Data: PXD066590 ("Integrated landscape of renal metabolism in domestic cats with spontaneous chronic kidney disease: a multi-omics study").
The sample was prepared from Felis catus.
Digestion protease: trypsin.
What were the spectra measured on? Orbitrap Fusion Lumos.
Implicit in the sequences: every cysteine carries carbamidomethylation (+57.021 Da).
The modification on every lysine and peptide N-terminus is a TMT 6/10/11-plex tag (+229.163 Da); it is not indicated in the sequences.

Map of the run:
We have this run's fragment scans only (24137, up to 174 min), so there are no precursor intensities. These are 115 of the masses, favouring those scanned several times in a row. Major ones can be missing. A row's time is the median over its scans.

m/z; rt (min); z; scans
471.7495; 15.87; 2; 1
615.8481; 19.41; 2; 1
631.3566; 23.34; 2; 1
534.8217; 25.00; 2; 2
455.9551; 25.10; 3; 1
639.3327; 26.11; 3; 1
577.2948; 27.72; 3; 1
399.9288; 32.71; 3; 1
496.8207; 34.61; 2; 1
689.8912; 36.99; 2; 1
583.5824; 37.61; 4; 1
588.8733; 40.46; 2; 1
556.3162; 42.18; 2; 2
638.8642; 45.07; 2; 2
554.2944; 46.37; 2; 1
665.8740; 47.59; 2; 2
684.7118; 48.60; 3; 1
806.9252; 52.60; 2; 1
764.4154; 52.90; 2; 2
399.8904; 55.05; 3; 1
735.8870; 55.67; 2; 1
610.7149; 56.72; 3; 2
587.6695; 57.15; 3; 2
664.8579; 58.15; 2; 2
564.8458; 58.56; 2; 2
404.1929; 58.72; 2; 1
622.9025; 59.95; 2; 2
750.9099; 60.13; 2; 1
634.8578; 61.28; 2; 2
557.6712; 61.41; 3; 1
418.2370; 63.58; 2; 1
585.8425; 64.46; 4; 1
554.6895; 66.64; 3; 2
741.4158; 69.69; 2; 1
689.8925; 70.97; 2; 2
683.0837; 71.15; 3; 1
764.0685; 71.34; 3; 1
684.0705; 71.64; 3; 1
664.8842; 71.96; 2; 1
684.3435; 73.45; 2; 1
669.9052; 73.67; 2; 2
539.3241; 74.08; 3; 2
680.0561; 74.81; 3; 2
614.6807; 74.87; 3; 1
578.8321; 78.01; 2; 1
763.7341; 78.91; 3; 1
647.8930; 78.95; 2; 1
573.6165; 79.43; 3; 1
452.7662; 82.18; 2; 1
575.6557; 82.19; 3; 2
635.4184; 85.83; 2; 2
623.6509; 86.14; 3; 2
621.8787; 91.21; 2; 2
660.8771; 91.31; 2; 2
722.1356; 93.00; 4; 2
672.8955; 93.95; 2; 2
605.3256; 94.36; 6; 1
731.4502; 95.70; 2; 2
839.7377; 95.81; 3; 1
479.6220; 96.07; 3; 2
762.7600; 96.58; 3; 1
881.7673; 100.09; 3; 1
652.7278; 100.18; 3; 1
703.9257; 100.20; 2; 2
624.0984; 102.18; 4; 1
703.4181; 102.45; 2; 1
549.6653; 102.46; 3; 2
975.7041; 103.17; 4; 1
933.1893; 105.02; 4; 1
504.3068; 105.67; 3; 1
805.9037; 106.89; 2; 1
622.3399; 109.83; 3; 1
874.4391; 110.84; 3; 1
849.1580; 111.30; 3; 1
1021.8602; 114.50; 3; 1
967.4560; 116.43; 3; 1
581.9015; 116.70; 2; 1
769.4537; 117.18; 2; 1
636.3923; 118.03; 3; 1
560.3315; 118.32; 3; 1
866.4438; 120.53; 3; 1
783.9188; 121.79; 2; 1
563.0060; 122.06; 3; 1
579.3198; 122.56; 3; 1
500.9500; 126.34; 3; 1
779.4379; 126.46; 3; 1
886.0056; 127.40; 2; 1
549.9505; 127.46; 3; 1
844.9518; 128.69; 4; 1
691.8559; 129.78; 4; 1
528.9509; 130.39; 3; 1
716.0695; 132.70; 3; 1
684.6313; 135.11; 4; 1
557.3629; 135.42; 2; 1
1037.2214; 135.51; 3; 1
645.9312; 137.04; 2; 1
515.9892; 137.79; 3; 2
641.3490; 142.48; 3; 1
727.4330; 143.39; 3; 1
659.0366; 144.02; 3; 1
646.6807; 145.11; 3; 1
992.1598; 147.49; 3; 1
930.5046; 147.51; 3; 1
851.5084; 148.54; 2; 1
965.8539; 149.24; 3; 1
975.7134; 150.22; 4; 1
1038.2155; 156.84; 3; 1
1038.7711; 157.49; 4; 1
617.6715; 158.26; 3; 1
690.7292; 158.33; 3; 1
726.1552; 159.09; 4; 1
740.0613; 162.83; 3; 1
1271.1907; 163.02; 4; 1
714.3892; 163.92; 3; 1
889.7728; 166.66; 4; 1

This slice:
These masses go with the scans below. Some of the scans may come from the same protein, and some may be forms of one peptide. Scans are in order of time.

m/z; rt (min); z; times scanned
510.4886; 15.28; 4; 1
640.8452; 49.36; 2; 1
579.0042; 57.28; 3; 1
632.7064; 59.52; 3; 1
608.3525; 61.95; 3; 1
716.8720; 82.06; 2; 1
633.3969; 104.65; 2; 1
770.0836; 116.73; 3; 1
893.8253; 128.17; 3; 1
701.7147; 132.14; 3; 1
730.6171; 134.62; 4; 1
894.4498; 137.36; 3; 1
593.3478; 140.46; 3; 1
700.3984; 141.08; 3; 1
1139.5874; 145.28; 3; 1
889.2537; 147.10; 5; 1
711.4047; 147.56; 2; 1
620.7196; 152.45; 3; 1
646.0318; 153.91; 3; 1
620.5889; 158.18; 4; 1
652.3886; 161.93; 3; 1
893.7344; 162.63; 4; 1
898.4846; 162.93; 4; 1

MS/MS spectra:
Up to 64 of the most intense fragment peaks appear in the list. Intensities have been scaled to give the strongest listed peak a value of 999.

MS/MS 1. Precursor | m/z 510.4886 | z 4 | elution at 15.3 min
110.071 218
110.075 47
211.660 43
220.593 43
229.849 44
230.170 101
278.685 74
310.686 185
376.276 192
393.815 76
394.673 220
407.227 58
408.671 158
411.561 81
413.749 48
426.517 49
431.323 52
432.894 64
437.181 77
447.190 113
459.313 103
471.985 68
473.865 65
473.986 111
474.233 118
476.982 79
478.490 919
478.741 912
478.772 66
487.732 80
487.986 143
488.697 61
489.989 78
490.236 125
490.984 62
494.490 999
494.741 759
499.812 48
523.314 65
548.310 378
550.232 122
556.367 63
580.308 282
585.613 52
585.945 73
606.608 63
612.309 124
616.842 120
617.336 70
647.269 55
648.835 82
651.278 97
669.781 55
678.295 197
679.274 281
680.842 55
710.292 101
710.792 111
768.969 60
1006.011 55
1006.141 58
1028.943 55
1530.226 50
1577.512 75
Fragment assignments: 110.071 immonium H; 230.170 tag ion; 278.685 y3-CH4SO^2; 310.686 y3^2; 376.276 y1; 408.671 b4^2; 437.181 b5^2; 459.313 y2-CH4SO; 473.865 b9^3; 494.490 p-CH4SO^4; 494.741 p-CH4SO^4+i; 523.314 y2; 550.232 b2; 556.367 y3-CH4SO; 580.308 y8-CH4SO^2; 612.309 y8^2; 648.835 y9-CH4SO^2; 651.278 a3; 679.274 b3; 680.842 y9^2; 710.292 b9^2; 710.792 b9^2+i
Proposed peptide: CCEHGM[Oxidation]RENPM[Oxidation]K [99%]
From: Complement C3 (C3, A0ABI8ASK7)

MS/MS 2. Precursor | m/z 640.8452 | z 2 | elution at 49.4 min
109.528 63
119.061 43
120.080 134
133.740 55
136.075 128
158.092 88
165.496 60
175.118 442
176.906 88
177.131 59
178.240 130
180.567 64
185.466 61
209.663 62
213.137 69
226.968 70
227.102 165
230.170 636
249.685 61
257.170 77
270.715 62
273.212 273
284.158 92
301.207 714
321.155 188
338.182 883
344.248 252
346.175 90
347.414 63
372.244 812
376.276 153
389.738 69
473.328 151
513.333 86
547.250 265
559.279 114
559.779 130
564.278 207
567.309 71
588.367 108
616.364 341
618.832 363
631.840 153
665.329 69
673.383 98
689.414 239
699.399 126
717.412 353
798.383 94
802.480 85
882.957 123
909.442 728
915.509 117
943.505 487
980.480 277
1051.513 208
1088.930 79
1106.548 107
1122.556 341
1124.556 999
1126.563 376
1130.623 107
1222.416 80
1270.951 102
Fragment assignments: 120.080 immonium F; 136.075 immonium Y; 158.092 y1-NH3; 175.118 y1; 227.102 internal PE; 230.170 tag ion; 273.212 a1; 301.207 b1; 321.155 y2-NH3; 338.182 y2; 344.248 a2; 346.175 internal PFT; 372.244 b2; 547.250 y4-NH3; 564.278 y4; 588.367 a4; 616.364 b4; 631.840 p-H2O^2; 665.329 y5; 689.414 a5; 699.399 b5-H2O; 717.412 b5; 909.442 y7; 915.509 a7; 943.505 b7; 980.480 y8
Proposed peptide: AAPFTPEYR [99%]
From: inorganic diphosphatase (PPA1, A0ABI7YW96)

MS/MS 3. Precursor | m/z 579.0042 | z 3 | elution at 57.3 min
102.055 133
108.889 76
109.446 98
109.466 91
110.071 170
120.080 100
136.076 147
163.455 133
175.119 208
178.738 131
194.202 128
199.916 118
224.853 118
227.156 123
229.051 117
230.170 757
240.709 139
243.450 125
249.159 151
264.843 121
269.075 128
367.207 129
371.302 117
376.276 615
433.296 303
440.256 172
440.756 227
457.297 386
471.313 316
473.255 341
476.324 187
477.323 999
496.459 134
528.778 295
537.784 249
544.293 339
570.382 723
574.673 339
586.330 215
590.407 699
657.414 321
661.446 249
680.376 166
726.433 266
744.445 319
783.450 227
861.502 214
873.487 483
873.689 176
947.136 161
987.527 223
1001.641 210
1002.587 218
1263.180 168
Fragment assignments: 102.055 immonium E; 230.170 tag ion; 376.276 y1; 457.297 b2; 477.323 y2; 570.382 b3; 590.407 y3; 657.414 b4; 661.446 y4; 726.433 b5-H2O; 744.445 b5; 873.487 b6; 987.527 b7
Proposed peptide: QVLSSENSALTK [99%]
From: Complement C3 (C3, A0ABI8ASK7)

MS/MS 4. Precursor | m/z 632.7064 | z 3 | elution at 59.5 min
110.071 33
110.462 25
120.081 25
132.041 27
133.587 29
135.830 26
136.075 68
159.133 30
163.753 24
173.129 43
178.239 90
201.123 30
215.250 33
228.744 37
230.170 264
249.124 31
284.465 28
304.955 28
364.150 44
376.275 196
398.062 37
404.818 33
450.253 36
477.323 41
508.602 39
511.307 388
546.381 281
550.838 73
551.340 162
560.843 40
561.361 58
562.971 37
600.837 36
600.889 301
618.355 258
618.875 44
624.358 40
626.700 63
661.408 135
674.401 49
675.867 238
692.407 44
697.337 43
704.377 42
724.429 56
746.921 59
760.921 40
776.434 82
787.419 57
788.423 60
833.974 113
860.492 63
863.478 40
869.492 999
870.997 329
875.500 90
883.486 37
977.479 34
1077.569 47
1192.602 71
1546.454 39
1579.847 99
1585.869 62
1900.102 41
Fragment assignments: 136.075 immonium Y; 230.170 tag ion; 376.275 y1; 450.253 b2; 511.307 b5^2; 546.381 y3; 560.843 b6^2; 618.355 b7^2; 626.700 p-H2O^3; 661.408 y4; 674.401 y8^2; 675.867 b8^2; 704.377 b9^2; 760.921 b10^2; 776.434 y5; 875.500 y6
Proposed peptide: GYVKDVDDGLK [99%]
From: Acetyl-CoA carboxylase 1 (ACACA, A0ABI8ACI9)

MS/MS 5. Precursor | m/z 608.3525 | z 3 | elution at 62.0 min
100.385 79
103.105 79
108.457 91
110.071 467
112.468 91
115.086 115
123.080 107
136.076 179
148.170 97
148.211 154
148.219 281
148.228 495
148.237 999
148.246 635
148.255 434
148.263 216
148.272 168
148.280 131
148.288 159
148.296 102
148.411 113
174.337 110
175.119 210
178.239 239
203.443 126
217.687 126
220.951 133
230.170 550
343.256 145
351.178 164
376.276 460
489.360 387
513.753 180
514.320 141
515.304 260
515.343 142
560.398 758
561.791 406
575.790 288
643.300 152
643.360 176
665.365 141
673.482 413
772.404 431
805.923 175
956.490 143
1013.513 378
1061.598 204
Fragment assignments: 110.071 immonium H; 230.170 tag ion; 343.256 b1; 376.276 y1; 489.360 y2; 515.304 b3; 560.398 y3; 575.790 b9^2; 643.360 b4; 673.482 y4; 772.404 b5; 956.490 b7; 1013.513 b8
Proposed peptide: LGN[Deamidated]QEPSGHIALK [85%]; alternatively LGNQ[Deamidated]EPSGHIALK [15%]
From: Serpin domain-containing protein (SERPINF2, A0ABI8AJH7)

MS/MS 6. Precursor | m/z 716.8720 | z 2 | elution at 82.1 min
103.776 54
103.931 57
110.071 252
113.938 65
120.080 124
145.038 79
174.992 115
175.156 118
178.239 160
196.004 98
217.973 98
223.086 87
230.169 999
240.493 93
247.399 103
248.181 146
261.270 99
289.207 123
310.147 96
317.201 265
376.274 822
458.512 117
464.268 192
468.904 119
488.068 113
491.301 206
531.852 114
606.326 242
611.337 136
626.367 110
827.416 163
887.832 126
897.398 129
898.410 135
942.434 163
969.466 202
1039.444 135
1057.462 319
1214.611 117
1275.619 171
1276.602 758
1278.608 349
Fragment assignments: 120.080 immonium F; 230.169 tag ion; 289.207 a1; 317.201 b1; 376.274 y1; 464.268 b2; 491.301 y2; 606.326 y3; 611.337 b3; 827.416 b5; 942.434 b6; 969.466 y6; 1039.444 b7-H2O; 1057.462 b7
Proposed peptide: SFFTDDDK [99%]
From: Rho GDP dissociation inhibitor beta (ARHGDIB, A0ABI7ZW65)

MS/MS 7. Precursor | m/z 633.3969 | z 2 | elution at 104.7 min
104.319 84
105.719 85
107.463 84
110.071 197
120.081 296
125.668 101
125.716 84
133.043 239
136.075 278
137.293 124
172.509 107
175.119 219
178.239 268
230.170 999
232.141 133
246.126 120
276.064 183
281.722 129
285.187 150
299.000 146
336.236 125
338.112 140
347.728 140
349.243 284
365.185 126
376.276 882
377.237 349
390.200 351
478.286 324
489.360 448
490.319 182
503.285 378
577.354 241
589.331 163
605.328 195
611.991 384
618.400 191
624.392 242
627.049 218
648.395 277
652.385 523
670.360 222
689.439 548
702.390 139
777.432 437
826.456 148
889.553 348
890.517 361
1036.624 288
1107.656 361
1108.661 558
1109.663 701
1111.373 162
Fragment assignments: 120.081 immonium F; 230.170 tag ion; 349.243 a1; 376.276 y1; 377.237 b1; 478.286 b2; 489.360 y2; 577.354 b3; 618.400 y3; 624.392 p-H2O^2; 648.395 b4; 689.439 y4; 777.432 b5; 889.553 y6; 890.517 b6
Proposed peptide: FTVAELK [99%]
From: PSP proline-rich domain-containing protein (SF3B2, A0ABI8ART7)

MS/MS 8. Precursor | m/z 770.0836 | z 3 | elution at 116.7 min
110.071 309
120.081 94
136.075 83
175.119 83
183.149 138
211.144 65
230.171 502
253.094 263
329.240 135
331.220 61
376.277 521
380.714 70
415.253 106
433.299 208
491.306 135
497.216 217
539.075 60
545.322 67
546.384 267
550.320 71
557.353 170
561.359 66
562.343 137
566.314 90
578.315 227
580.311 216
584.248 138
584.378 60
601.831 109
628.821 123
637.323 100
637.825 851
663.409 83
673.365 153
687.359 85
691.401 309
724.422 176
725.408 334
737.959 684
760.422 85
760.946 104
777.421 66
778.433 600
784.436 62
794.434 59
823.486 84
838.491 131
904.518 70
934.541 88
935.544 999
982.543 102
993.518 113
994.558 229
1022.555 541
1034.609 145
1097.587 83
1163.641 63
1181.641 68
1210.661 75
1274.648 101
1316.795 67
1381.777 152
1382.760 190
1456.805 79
Fragment assignments: 110.071 immonium H; 120.081 immonium F; 136.075 immonium Y; 183.149 internal PI-CO; 211.144 internal PI; 230.171 tag ion; 253.094 internal HD; 376.277 y1; 415.253 b2; 491.306 y2; 497.216 internal PFHD; 550.320 a3; 562.343 y3; 566.314 y8-H2O^2; 578.315 b3; 580.311 b8^2; 628.821 b9-H2O^2; 637.825 b9^2; 663.409 a4; 687.359 b10^2; 691.401 b4; 725.408 y4; 760.422 b5-H2O; 778.433 b5; 838.491 y5; 935.544 y6; 994.558 a7; 1022.555 b7; 1034.609 y7; 1274.648 b9
Proposed peptide: GQYISPFHDVPIYADK [99%]
From: inorganic diphosphatase (PPA1, A0ABI7YW96)

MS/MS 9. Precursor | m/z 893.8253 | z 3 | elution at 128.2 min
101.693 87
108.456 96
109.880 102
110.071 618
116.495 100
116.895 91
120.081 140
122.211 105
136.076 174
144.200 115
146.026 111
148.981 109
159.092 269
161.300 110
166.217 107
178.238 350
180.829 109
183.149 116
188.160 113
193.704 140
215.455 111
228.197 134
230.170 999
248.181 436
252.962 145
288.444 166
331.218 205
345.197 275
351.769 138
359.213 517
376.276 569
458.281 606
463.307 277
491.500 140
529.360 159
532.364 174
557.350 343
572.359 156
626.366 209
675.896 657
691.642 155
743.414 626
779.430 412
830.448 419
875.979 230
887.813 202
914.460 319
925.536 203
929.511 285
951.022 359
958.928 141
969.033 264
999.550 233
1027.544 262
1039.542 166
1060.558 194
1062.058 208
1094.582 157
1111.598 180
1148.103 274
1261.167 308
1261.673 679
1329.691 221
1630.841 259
Fragment assignments: 159.092 immonium W; 230.170 tag ion; 331.218 a1; 359.213 b1; 376.276 y1; 458.281 b2; 529.360 a3; 532.364 y3; 557.350 b3; 572.359 internal DVK; 626.366 y7^2; 675.896 y8^2; 743.414 b5; 779.430 y5; 830.448 b6; 875.979 y11^2; 929.511 b7; 951.022 b13^2; 969.033 y13^2; 1062.058 y15^2; 1111.598 y16^2; 1329.691 b10
Proposed peptide: EVVADSVWVDVKDSCVGK [99%]
From: Complement C3 (C3, A0ABI8ASK7)

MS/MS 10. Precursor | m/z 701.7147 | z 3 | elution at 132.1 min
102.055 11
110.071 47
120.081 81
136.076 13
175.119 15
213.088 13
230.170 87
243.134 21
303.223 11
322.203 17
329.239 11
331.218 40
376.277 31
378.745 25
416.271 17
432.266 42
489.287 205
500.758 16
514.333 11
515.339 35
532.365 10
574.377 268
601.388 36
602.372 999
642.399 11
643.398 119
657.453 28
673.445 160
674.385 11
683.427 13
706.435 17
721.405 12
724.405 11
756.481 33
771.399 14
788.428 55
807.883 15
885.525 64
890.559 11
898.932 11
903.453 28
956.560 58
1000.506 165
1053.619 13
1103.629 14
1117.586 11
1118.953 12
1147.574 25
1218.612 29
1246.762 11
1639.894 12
Fragment assignments: 102.055 immonium E; 120.081 immonium F; 175.119 y1; 230.170 tag ion; 329.239 b1; 416.271 b2; 500.758 y9^2; 515.339 b3; 643.398 b4; 674.385 y6; 756.481 b5; 771.399 y7-NH3; 788.428 y7; 885.525 b6; 903.453 y8; 956.560 b7; 1000.506 y9; 1103.629 b8; 1147.574 y10; 1218.612 y11
Proposed peptide: VSVQLEAFPDNSAELVR [99%]
From: Pregnancy zone protein-like (PZP, A0ABI7YCX2)

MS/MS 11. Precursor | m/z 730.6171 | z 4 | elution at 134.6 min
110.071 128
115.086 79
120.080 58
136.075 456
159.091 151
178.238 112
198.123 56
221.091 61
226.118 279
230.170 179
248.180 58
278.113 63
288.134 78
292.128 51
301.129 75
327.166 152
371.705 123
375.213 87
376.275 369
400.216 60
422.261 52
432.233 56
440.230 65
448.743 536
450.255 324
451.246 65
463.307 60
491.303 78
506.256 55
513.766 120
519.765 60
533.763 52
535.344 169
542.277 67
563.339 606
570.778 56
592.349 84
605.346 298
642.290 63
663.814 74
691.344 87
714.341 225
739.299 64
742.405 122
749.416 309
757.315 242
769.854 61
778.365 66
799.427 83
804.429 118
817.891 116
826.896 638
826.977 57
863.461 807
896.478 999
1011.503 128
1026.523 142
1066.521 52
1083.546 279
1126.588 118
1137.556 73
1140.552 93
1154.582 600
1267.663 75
Fragment assignments: 110.071 immonium H; 136.075 immonium Y; 159.091 immonium W; 198.123 internal PQ-CO; 221.091 internal YG; 226.118 internal PQ; 230.170 tag ion; 278.113 internal NY; 288.134 internal TW; 292.128 internal YGA; 301.129 internal WN; 327.166 internal PQT; 371.705 y4^2; 376.275 y1; 400.216 y5^2; 422.261 a2; 440.230 y6-NH3^2; 448.743 y6^2; 450.255 b2; 491.303 y2; 506.256 y7^2; 535.344 a3; 563.339 b3; 570.778 y8^2; 605.346 y3; 642.290 internal PQTWE; 663.814 y9^2; 714.341 y10^2; 742.405 y4; 749.416 b4; 757.315 internal PQTWED; 769.854 y11-NH3^2; 778.365 y11^2; 799.427 y5; 817.891 y12-H2O^2; 826.896 y12^2; 863.461 b5; 896.478 y6; 1011.503 y7; 1026.523 b6; 1066.521 b7-NH3; 1083.546 b7; 1126.588 a8; 1137.556 b8-NH3; 1140.552 y8; 1154.582 b8; 1267.663 b9
Proposed peptide: GYIWNYGAIPQTWEDPGHNDK [99%]
From: inorganic diphosphatase (PPA1, A0ABI7YW96)

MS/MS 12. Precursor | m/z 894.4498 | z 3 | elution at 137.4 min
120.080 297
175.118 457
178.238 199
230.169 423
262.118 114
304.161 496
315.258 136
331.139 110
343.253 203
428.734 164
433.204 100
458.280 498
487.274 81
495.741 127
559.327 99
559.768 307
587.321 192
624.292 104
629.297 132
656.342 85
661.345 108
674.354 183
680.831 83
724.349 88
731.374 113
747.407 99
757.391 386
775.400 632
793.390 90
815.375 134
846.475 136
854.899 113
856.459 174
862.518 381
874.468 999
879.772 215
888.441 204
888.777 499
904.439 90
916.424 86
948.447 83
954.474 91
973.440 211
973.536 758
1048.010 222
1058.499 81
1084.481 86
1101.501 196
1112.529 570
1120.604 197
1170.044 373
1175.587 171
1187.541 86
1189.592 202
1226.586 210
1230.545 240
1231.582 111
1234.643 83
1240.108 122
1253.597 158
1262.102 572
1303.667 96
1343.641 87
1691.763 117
Fragment assignments: 120.080 immonium F; 175.118 y1; 230.169 tag ion; 262.118 internal FN; 304.161 y2; 315.258 a1; 343.253 b1; 433.204 y3; 458.280 b2; 495.741 y8^2; 559.327 a3; 559.768 y9^2; 587.321 b3; 624.292 y10^2; 629.297 y5-NH3; 656.342 b4-H2O; 674.354 b4; 680.831 y11^2; 724.349 y12^2; 747.407 a5; 757.391 b5-H2O; 775.400 b5; 815.375 y6-NH3; 846.475 a6; 854.899 y14^2; 856.459 b6-H2O; 874.468 b6; 888.441 p-H2O^3; 888.777 p-NH3^3; 904.439 y15^2; 916.424 y7-NH3; 973.440 y8-NH3; 973.536 b7; 1048.010 y18^2; 1101.501 y9-NH3; 1112.529 y19^2; 1120.604 b8; 1170.044 y20^2; 1189.592 b19^2; 1230.545 y10-NH3; 1234.643 b9; 1303.667 b10-H2O; 1343.641 y11-NH3; 1691.763 y14-NH3
Proposed peptide: LDESTVVFNSLEQGTWGREER [99%]
From: Galectin (A0ABI8AAP9)

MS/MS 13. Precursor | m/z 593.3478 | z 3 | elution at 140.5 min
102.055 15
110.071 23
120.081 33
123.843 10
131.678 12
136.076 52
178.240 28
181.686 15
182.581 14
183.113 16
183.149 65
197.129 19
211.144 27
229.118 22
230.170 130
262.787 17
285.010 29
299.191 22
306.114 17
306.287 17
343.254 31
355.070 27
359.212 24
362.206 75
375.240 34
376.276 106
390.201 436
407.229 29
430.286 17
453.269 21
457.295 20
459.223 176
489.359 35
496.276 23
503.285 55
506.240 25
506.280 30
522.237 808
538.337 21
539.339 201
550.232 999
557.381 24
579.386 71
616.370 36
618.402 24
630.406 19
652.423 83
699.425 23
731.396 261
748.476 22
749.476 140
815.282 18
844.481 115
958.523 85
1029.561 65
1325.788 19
Fragment assignments: 136.076 immonium Y; 230.170 tag ion; 343.254 b1; 375.240 y4^2; 376.276 y1; 503.285 b2; 539.339 y2; 616.370 b3; 652.423 y3; 731.396 b4; 749.476 y4; 844.481 b5; 958.523 b6; 1029.561 b7
Proposed peptide: ICLDLNAPLYK [99%]
From: Multifunctional fusion protein (A0ABI7X6W9)

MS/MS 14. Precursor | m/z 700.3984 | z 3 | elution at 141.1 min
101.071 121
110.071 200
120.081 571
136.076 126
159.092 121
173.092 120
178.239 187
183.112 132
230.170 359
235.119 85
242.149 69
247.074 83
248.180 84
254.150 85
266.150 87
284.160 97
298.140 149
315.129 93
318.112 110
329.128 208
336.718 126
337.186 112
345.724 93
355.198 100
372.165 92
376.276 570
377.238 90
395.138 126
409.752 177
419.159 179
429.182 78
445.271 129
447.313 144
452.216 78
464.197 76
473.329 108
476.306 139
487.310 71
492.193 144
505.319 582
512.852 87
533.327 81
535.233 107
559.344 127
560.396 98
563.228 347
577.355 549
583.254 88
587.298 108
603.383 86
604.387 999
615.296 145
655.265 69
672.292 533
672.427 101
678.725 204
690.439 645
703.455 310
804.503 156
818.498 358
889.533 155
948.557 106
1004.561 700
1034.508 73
Fragment assignments: 101.071 immonium Q; 120.081 immonium F; 230.170 tag ion; 242.149 internal IQ; 315.129 internal QAD; 376.276 y1; 377.238 b1; 476.306 b2; 487.310 y2-H2O; 505.319 y2; 559.344 b3-H2O; 577.355 b3; 604.387 y3; 672.427 b4-H2O; 690.439 b4; 703.455 y4; 804.503 y5; 818.498 b5; 889.533 b6; 948.557 y7; 1004.561 b7
Proposed peptide: FVTIQADFGSTVVEK [99%]
From: Complement C3 (C3, A0ABI8ASK7)

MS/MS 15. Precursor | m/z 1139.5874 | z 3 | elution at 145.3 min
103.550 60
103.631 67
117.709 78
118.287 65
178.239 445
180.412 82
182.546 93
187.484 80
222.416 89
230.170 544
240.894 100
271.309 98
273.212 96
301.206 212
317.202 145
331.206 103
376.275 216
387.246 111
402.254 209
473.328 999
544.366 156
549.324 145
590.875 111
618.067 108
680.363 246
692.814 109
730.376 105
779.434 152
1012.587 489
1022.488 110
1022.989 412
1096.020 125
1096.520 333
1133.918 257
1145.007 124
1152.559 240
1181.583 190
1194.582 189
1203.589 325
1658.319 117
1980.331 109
Fragment assignments: 230.170 tag ion; 273.212 a1; 301.206 b1; 376.275 y1; 402.254 b2; 473.328 y2; 544.366 y3; 549.324 b3; 680.363 b4; 779.434 b5; 1012.587 y7; 1022.488 b16^2; 1096.020 b17^2; 1133.918 p-NH3^3; 1152.559 b18^2; 1194.582 b19-NH3^2
Proposed peptide: ATFMVGSYGPRPEEYEFLTPIEEAPK [90%]
From: Rho GDP dissociation inhibitor beta (ARHGDIB, A0ABI7ZW65)

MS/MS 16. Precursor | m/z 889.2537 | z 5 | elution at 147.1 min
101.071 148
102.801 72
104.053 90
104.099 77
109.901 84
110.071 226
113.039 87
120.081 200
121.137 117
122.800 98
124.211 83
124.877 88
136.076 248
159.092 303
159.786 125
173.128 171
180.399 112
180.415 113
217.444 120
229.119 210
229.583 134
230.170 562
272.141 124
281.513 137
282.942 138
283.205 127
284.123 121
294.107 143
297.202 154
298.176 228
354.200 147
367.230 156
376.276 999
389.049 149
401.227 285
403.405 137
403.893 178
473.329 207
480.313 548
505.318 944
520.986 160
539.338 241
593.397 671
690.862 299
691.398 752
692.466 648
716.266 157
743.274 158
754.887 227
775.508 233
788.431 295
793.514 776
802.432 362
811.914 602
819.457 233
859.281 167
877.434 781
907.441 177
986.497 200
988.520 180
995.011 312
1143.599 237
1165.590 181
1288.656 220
Fragment assignments: 101.071 immonium Q; 104.053 immonium M; 110.071 immonium H; 136.076 immonium Y; 159.092 immonium W; 229.119 internal LD; 230.170 tag ion; 297.202 b3^2; 298.176 internal VTP; 367.230 b1; 376.276 y1; 401.227 y4-H2O^2; 480.313 b2; 505.318 y2; 593.397 b3; 690.862 b11^2; 691.398 y3; 692.466 b4; 754.887 b12^2; 775.508 b5-H2O; 793.514 b5; 802.432 y4-NH3; 811.914 b13^2; 819.457 y4; 877.434 b14^2; 986.497 y14-NH3^2; 995.011 y14^2; 1143.599 y17^2
Proposed peptide: HLIVTPSGCGEQNMIGMTPTVIAVHYLDQTEQWEK selected as M+1 [90%]
From: Complement C3 (C3, A0ABI8ASK7)

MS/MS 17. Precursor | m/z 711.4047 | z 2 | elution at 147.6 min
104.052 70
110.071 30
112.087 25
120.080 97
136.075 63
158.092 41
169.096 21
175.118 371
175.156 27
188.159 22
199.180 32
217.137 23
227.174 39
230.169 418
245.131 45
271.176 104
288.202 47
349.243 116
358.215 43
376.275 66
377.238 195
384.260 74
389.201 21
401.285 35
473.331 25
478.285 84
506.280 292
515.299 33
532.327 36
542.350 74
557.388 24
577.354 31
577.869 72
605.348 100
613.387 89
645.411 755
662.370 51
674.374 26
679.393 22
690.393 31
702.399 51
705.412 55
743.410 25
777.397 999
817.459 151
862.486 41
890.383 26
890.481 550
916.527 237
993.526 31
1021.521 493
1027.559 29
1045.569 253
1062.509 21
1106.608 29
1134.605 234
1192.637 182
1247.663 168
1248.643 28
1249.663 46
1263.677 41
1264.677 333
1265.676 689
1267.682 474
Fragment assignments: 104.052 immonium M; 112.087 immonium R-NH3; 120.080 immonium F; 158.092 y1-NH3; 175.118 y1; 199.180 internal LI-CO; 217.137 internal IM-CO; 227.174 internal LI; 230.169 tag ion; 245.131 internal IM; 271.176 y2-NH3; 288.202 y2; 349.243 a1; 358.215 internal IML; 377.238 b1; 384.260 y3-NH3; 401.285 y3; 478.285 a2; 506.280 b2; 515.299 y4-NH3; 532.327 y4; 577.354 a3; 605.348 b3; 645.411 y5; 662.370 b4; 702.399 p-H2O^2; 743.410 y6-NH3; 777.397 b5; 817.459 y7; 862.486 a6; 890.481 b6; 916.527 y8; 993.526 a7; 1021.521 b7; 1027.559 y9-H2O; 1045.569 y9; 1106.608 a8; 1134.605 b8
Proposed peptide: FEVGDIMLIR [99%]
From: Purine nucleoside phosphorylase (PNP, A0ABI7XWD4)

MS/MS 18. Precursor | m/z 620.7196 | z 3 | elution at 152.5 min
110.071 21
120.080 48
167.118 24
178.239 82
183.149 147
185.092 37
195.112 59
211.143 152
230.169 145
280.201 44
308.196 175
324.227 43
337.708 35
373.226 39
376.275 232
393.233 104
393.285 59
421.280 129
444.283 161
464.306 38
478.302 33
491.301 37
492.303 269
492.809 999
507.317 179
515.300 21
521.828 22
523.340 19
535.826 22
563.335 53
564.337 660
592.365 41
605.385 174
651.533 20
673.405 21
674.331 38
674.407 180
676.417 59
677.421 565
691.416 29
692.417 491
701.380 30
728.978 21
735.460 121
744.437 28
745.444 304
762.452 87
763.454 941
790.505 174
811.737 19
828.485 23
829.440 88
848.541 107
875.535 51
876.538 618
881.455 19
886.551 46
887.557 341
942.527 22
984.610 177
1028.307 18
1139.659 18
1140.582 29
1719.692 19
Fragment assignments: 167.118 internal PP-CO; 183.149 internal IP-CO; 195.112 internal PP; 211.143 internal IP; 230.169 tag ion; 308.196 internal IPP; 324.227 internal PIL; 376.275 y1; 393.233 b1; 421.280 internal IPPI; 444.283 y6^2; 464.306 a2; 478.302 internal PPILG; 492.303 b2; 492.809 y7^2; 507.317 y2; 564.337 y3; 605.385 b3; 674.407 b4-H2O; 676.417 y11-NH3^2; 677.421 y4; 692.417 b4; 735.460 a5; 745.444 b5-H2O; 763.454 b5; 790.505 y5; 848.541 a6; 876.538 b6; 887.557 y6; 984.610 y7
Proposed peptide: YVISAIPPILGMK [99%]
From: Amine oxidase (MAOB, A0ABI7VS46)

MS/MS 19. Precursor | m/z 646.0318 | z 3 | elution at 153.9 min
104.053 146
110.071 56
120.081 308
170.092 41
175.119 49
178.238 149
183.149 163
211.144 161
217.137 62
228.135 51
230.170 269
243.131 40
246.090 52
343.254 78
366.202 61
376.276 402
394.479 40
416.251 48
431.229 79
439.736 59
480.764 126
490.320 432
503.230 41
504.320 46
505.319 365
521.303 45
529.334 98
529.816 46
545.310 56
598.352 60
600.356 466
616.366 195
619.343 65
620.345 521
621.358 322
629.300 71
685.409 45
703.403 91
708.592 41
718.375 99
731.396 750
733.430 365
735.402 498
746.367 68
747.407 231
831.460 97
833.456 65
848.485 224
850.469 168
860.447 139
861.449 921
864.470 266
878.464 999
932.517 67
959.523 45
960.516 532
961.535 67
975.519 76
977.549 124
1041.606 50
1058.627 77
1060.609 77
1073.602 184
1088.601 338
Fragment assignments: 104.053 immonium M; 120.081 immonium F; 183.149 internal PL-CO; 211.144 internal PL; 228.135 internal LN; 230.170 tag ion; 246.090 internal NM; 343.254 b1; 376.276 y1; 490.320 y2; 521.303 y7-NH3^2; 529.816 y7^2; 600.356 b3; 621.358 y3; 703.403 a4; 718.375 y4-NH3; 731.396 b4; 735.402 y4; 831.460 y5-NH3; 848.485 y5; 850.469 a5; 860.447 b5-H2O; 878.464 b5; 975.519 b6; 1041.606 y7-NH3; 1058.627 y7; 1060.609 a7; 1088.601 b7
Proposed peptide: IQEMFPLLNMNK [99%]
From: Dimethylglycine dehydrogenase (DMGDH, A0ABI7YBQ1)
Probably co-isolated: WLSMNVLMLDEK (3+), giving 505.319 y2; 529.334 b2; 616.366 b3; 620.345 y3; 733.430 y4; 747.407 b4; 861.449 b5; 864.470 y5; 960.516 b6; 977.549 y6; 1073.602 b7

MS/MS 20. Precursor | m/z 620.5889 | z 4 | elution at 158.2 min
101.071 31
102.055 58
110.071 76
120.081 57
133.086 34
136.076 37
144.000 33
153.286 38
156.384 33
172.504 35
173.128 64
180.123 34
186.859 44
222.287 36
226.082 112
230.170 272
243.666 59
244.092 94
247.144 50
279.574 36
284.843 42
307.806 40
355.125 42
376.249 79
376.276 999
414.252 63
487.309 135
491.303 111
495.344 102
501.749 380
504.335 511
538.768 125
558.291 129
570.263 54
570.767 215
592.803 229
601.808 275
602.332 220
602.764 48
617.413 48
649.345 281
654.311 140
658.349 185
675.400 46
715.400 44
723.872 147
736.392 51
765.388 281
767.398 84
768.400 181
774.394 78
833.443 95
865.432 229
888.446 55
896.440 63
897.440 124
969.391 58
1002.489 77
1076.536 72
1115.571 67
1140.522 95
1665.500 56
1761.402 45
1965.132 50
Fragment assignments: 101.071 immonium Q; 102.055 immonium E; 110.071 immonium H; 120.081 immonium F; 230.170 tag ion; 376.276 y1; 487.309 y2-NH3; 501.749 b6^2; 504.335 y2; 558.291 b7^2; 592.803 b8-H2O^2; 601.808 b8^2; 617.413 y3; 649.345 b9-H2O^2; 658.349 b9^2; 723.872 b10^2; 736.392 b4; 765.388 b11-H2O^2; 774.394 b11^2; 865.432 b5; 888.446 b13^2; 1002.489 b6; 1115.571 b7
Proposed peptide: LDMFEHISLMTLDSLQK [99%]
From: Cytochrome P450 family 4 subfamily F member 3 (CYP4F3, A0ABI8AG90)

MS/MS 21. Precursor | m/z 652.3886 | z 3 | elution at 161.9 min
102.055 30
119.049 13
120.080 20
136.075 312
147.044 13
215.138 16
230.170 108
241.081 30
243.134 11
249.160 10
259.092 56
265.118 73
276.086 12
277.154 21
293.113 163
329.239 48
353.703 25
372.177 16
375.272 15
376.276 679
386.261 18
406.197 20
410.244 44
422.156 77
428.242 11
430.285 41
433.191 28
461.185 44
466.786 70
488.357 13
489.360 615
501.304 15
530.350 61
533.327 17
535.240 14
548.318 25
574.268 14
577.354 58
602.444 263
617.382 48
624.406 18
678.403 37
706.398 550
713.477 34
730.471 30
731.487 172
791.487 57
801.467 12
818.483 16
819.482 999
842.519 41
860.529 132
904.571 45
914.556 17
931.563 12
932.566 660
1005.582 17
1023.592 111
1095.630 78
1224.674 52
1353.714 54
Fragment assignments: 102.055 immonium E; 120.080 immonium F; 136.075 immonium Y; 215.138 internal EL-CO; 230.170 tag ion; 241.081 internal EE-H2O; 243.134 internal EL; 249.160 internal LY-CO; 259.092 internal EE; 265.118 internal YE-CO; 277.154 internal LY; 293.113 internal YE; 329.239 b1; 372.177 internal EEL; 376.276 y1; 406.197 internal LYE; 422.156 internal YEE; 430.285 b2; 489.360 y2; 535.240 internal LYEE; 577.354 b3; 602.444 y3; 678.403 a4; 706.398 b4; 713.477 y4-H2O; 731.487 y4; 791.487 a5; 801.467 b5-H2O; 819.482 b5; 842.519 y5-H2O; 860.529 y5; 904.571 a6; 914.556 b6-H2O; 932.566 b6; 1005.582 y6-H2O; 1023.592 y6; 1095.630 b7; 1224.674 b8; 1353.714 b9
Proposed peptide: VTFELLYEELLK [75%]

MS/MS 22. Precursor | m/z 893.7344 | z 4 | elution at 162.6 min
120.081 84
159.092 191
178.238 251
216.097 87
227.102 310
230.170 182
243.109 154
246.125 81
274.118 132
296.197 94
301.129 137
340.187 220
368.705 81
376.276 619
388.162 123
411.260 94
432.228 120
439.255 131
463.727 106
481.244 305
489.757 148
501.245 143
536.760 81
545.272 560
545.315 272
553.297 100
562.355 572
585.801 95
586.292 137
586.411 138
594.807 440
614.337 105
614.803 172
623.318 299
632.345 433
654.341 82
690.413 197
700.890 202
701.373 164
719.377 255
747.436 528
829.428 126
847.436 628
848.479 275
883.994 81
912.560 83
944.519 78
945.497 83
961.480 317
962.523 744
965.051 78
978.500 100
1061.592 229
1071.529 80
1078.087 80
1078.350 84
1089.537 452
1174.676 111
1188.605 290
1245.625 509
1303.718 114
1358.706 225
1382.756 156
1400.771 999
Fragment assignments: 159.092 immonium W; 216.097 internal SQ; 227.102 internal PE; 230.170 tag ion; 243.109 internal QN; 246.125 internal SW-CO; 274.118 internal SW; 301.129 internal WN; 340.187 internal IPE; 376.276 y1; 388.162 internal SWN; 432.228 b2; 439.255 internal PELV; 501.245 internal LSWN; 545.315 b3; 553.297 internal PELVN; 562.355 y2; 614.337 b4-H2O; 632.345 b4; 654.341 internal PELVNT; 690.413 y3; 700.890 y10^2; 719.377 b5; 747.436 y4; 829.428 b6-H2O; 847.436 b6; 848.479 y5; 944.519 y6-H2O; 945.497 y6-NH3; 961.480 b7; 962.523 y6; 1061.592 y7; 1071.529 b8-H2O; 1089.537 b8; 1174.676 y8; 1188.605 b9; 1245.625 b10; 1303.718 y9; 1358.706 b11; 1382.756 y10-H2O; 1400.771 y10
Proposed peptide: DSLSSQNQVGILSLSWNIPELVNTGQWK [99%]
From: Complement C3 (C3, A0ABI8ASK7)

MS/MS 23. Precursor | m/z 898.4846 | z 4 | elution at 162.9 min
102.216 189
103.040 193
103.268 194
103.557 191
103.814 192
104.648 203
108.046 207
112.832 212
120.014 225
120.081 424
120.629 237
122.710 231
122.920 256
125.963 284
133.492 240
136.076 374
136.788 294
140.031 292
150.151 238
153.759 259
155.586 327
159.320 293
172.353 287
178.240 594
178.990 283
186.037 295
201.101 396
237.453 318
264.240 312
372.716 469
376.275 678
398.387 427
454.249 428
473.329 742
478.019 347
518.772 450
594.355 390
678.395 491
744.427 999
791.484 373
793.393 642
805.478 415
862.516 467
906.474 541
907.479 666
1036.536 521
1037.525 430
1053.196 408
Fragment assignments: 136.076 immonium Y; 376.275 y1; 678.395 y4; 744.427 b5; 791.484 y5; 862.516 y6; 907.479 b6; 1036.536 b7
Proposed peptide: VAMNVYELSSAAGLPCEIDPALVVALSSQK [60%]
From: Nck-associated protein 1 (NCKAP1, A0ABI7Z1X5), if the peptide is right

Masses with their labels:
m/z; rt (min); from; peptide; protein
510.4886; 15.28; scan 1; CCEHGM[Oxidation]RENPM[Oxidation]K; Complement C3 (A0ABI8ASK7)
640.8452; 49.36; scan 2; AAPFTPEYR; PPA1
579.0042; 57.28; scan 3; QVLSSENSALTK; Complement C3 (A0ABI8ASK7)
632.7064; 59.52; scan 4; GYVKDVDDGLK; ACACA
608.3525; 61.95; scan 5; LGN[Deamidated]QEPSGHIALK (site uncertain); SERPINF2
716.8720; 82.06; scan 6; SFFTDDDK; ARHGDIB
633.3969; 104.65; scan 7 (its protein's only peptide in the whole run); FTVAELK; SF3B2 (rests on one peptide)
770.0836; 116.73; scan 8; GQYISPFHDVPIYADK; PPA1
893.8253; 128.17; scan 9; EVVADSVWVDVKDSCVGK; Complement C3 (A0ABI8ASK7)
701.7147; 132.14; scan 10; VSVQLEAFPDNSAELVR; PZP
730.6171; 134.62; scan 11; GYIWNYGAIPQTWEDPGHNDK; PPA1
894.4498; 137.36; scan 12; LDESTVVFNSLEQGTWGREER; Galectin (A0ABI8AAP9)
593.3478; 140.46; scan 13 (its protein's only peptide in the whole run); ICLDLNAPLYK; Multifunctional fusion protein (A0ABI7X6W9) (rests on one peptide)
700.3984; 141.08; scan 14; FVTIQADFGSTVVEK; Complement C3 (A0ABI8ASK7)
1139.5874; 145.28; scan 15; ATFMVGSYGPRPEEYEFLTPIEEAPK; ARHGDIB
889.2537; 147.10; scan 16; HLIVTPSGCGEQNMIGMTPTVIAVHYLDQTEQWEK selected as M+1; Complement C3 (A0ABI8ASK7)
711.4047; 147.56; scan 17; FEVGDIMLIR; PNP
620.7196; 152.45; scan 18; YVISAIPPILGMK; MAOB
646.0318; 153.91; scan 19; IQEMFPLLNMNK; DMGDH
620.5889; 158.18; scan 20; LDMFEHISLMTLDSLQK; CYP4F3
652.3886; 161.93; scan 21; VTFELLYEELLK (uncertain); -
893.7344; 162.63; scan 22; DSLSSQNQVGILSLSWNIPELVNTGQWK; Complement C3 (A0ABI8ASK7)
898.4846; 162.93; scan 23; VAMNVYELSSAAGLPCEIDPALVVALSSQK (uncertain); NCKAP1, if the peptide is right

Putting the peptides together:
- Scans 1, 3, 9, 14, 16 and 22: 6 peptides of Complement C3 (C3, A0ABI8ASK7). These scans cover residues 68-79, 105-119, 178-205, 546-563, 694-705 and 1003-1037 of its 1741 residues.
- Scans 2, 8 and 11: 3 peptides of inorganic diphosphatase (PPA1, A0ABI7YW96). These scans cover residues 10-18, 26-41 and 89-109 of its 289 residues.
- Scans 6 and 15: 2 peptides of Rho GDP dissociation inhibitor beta (ARHGDIB, A0ABI7ZW65). These scans cover residues 177-202 and 214-221 of its 239 residues.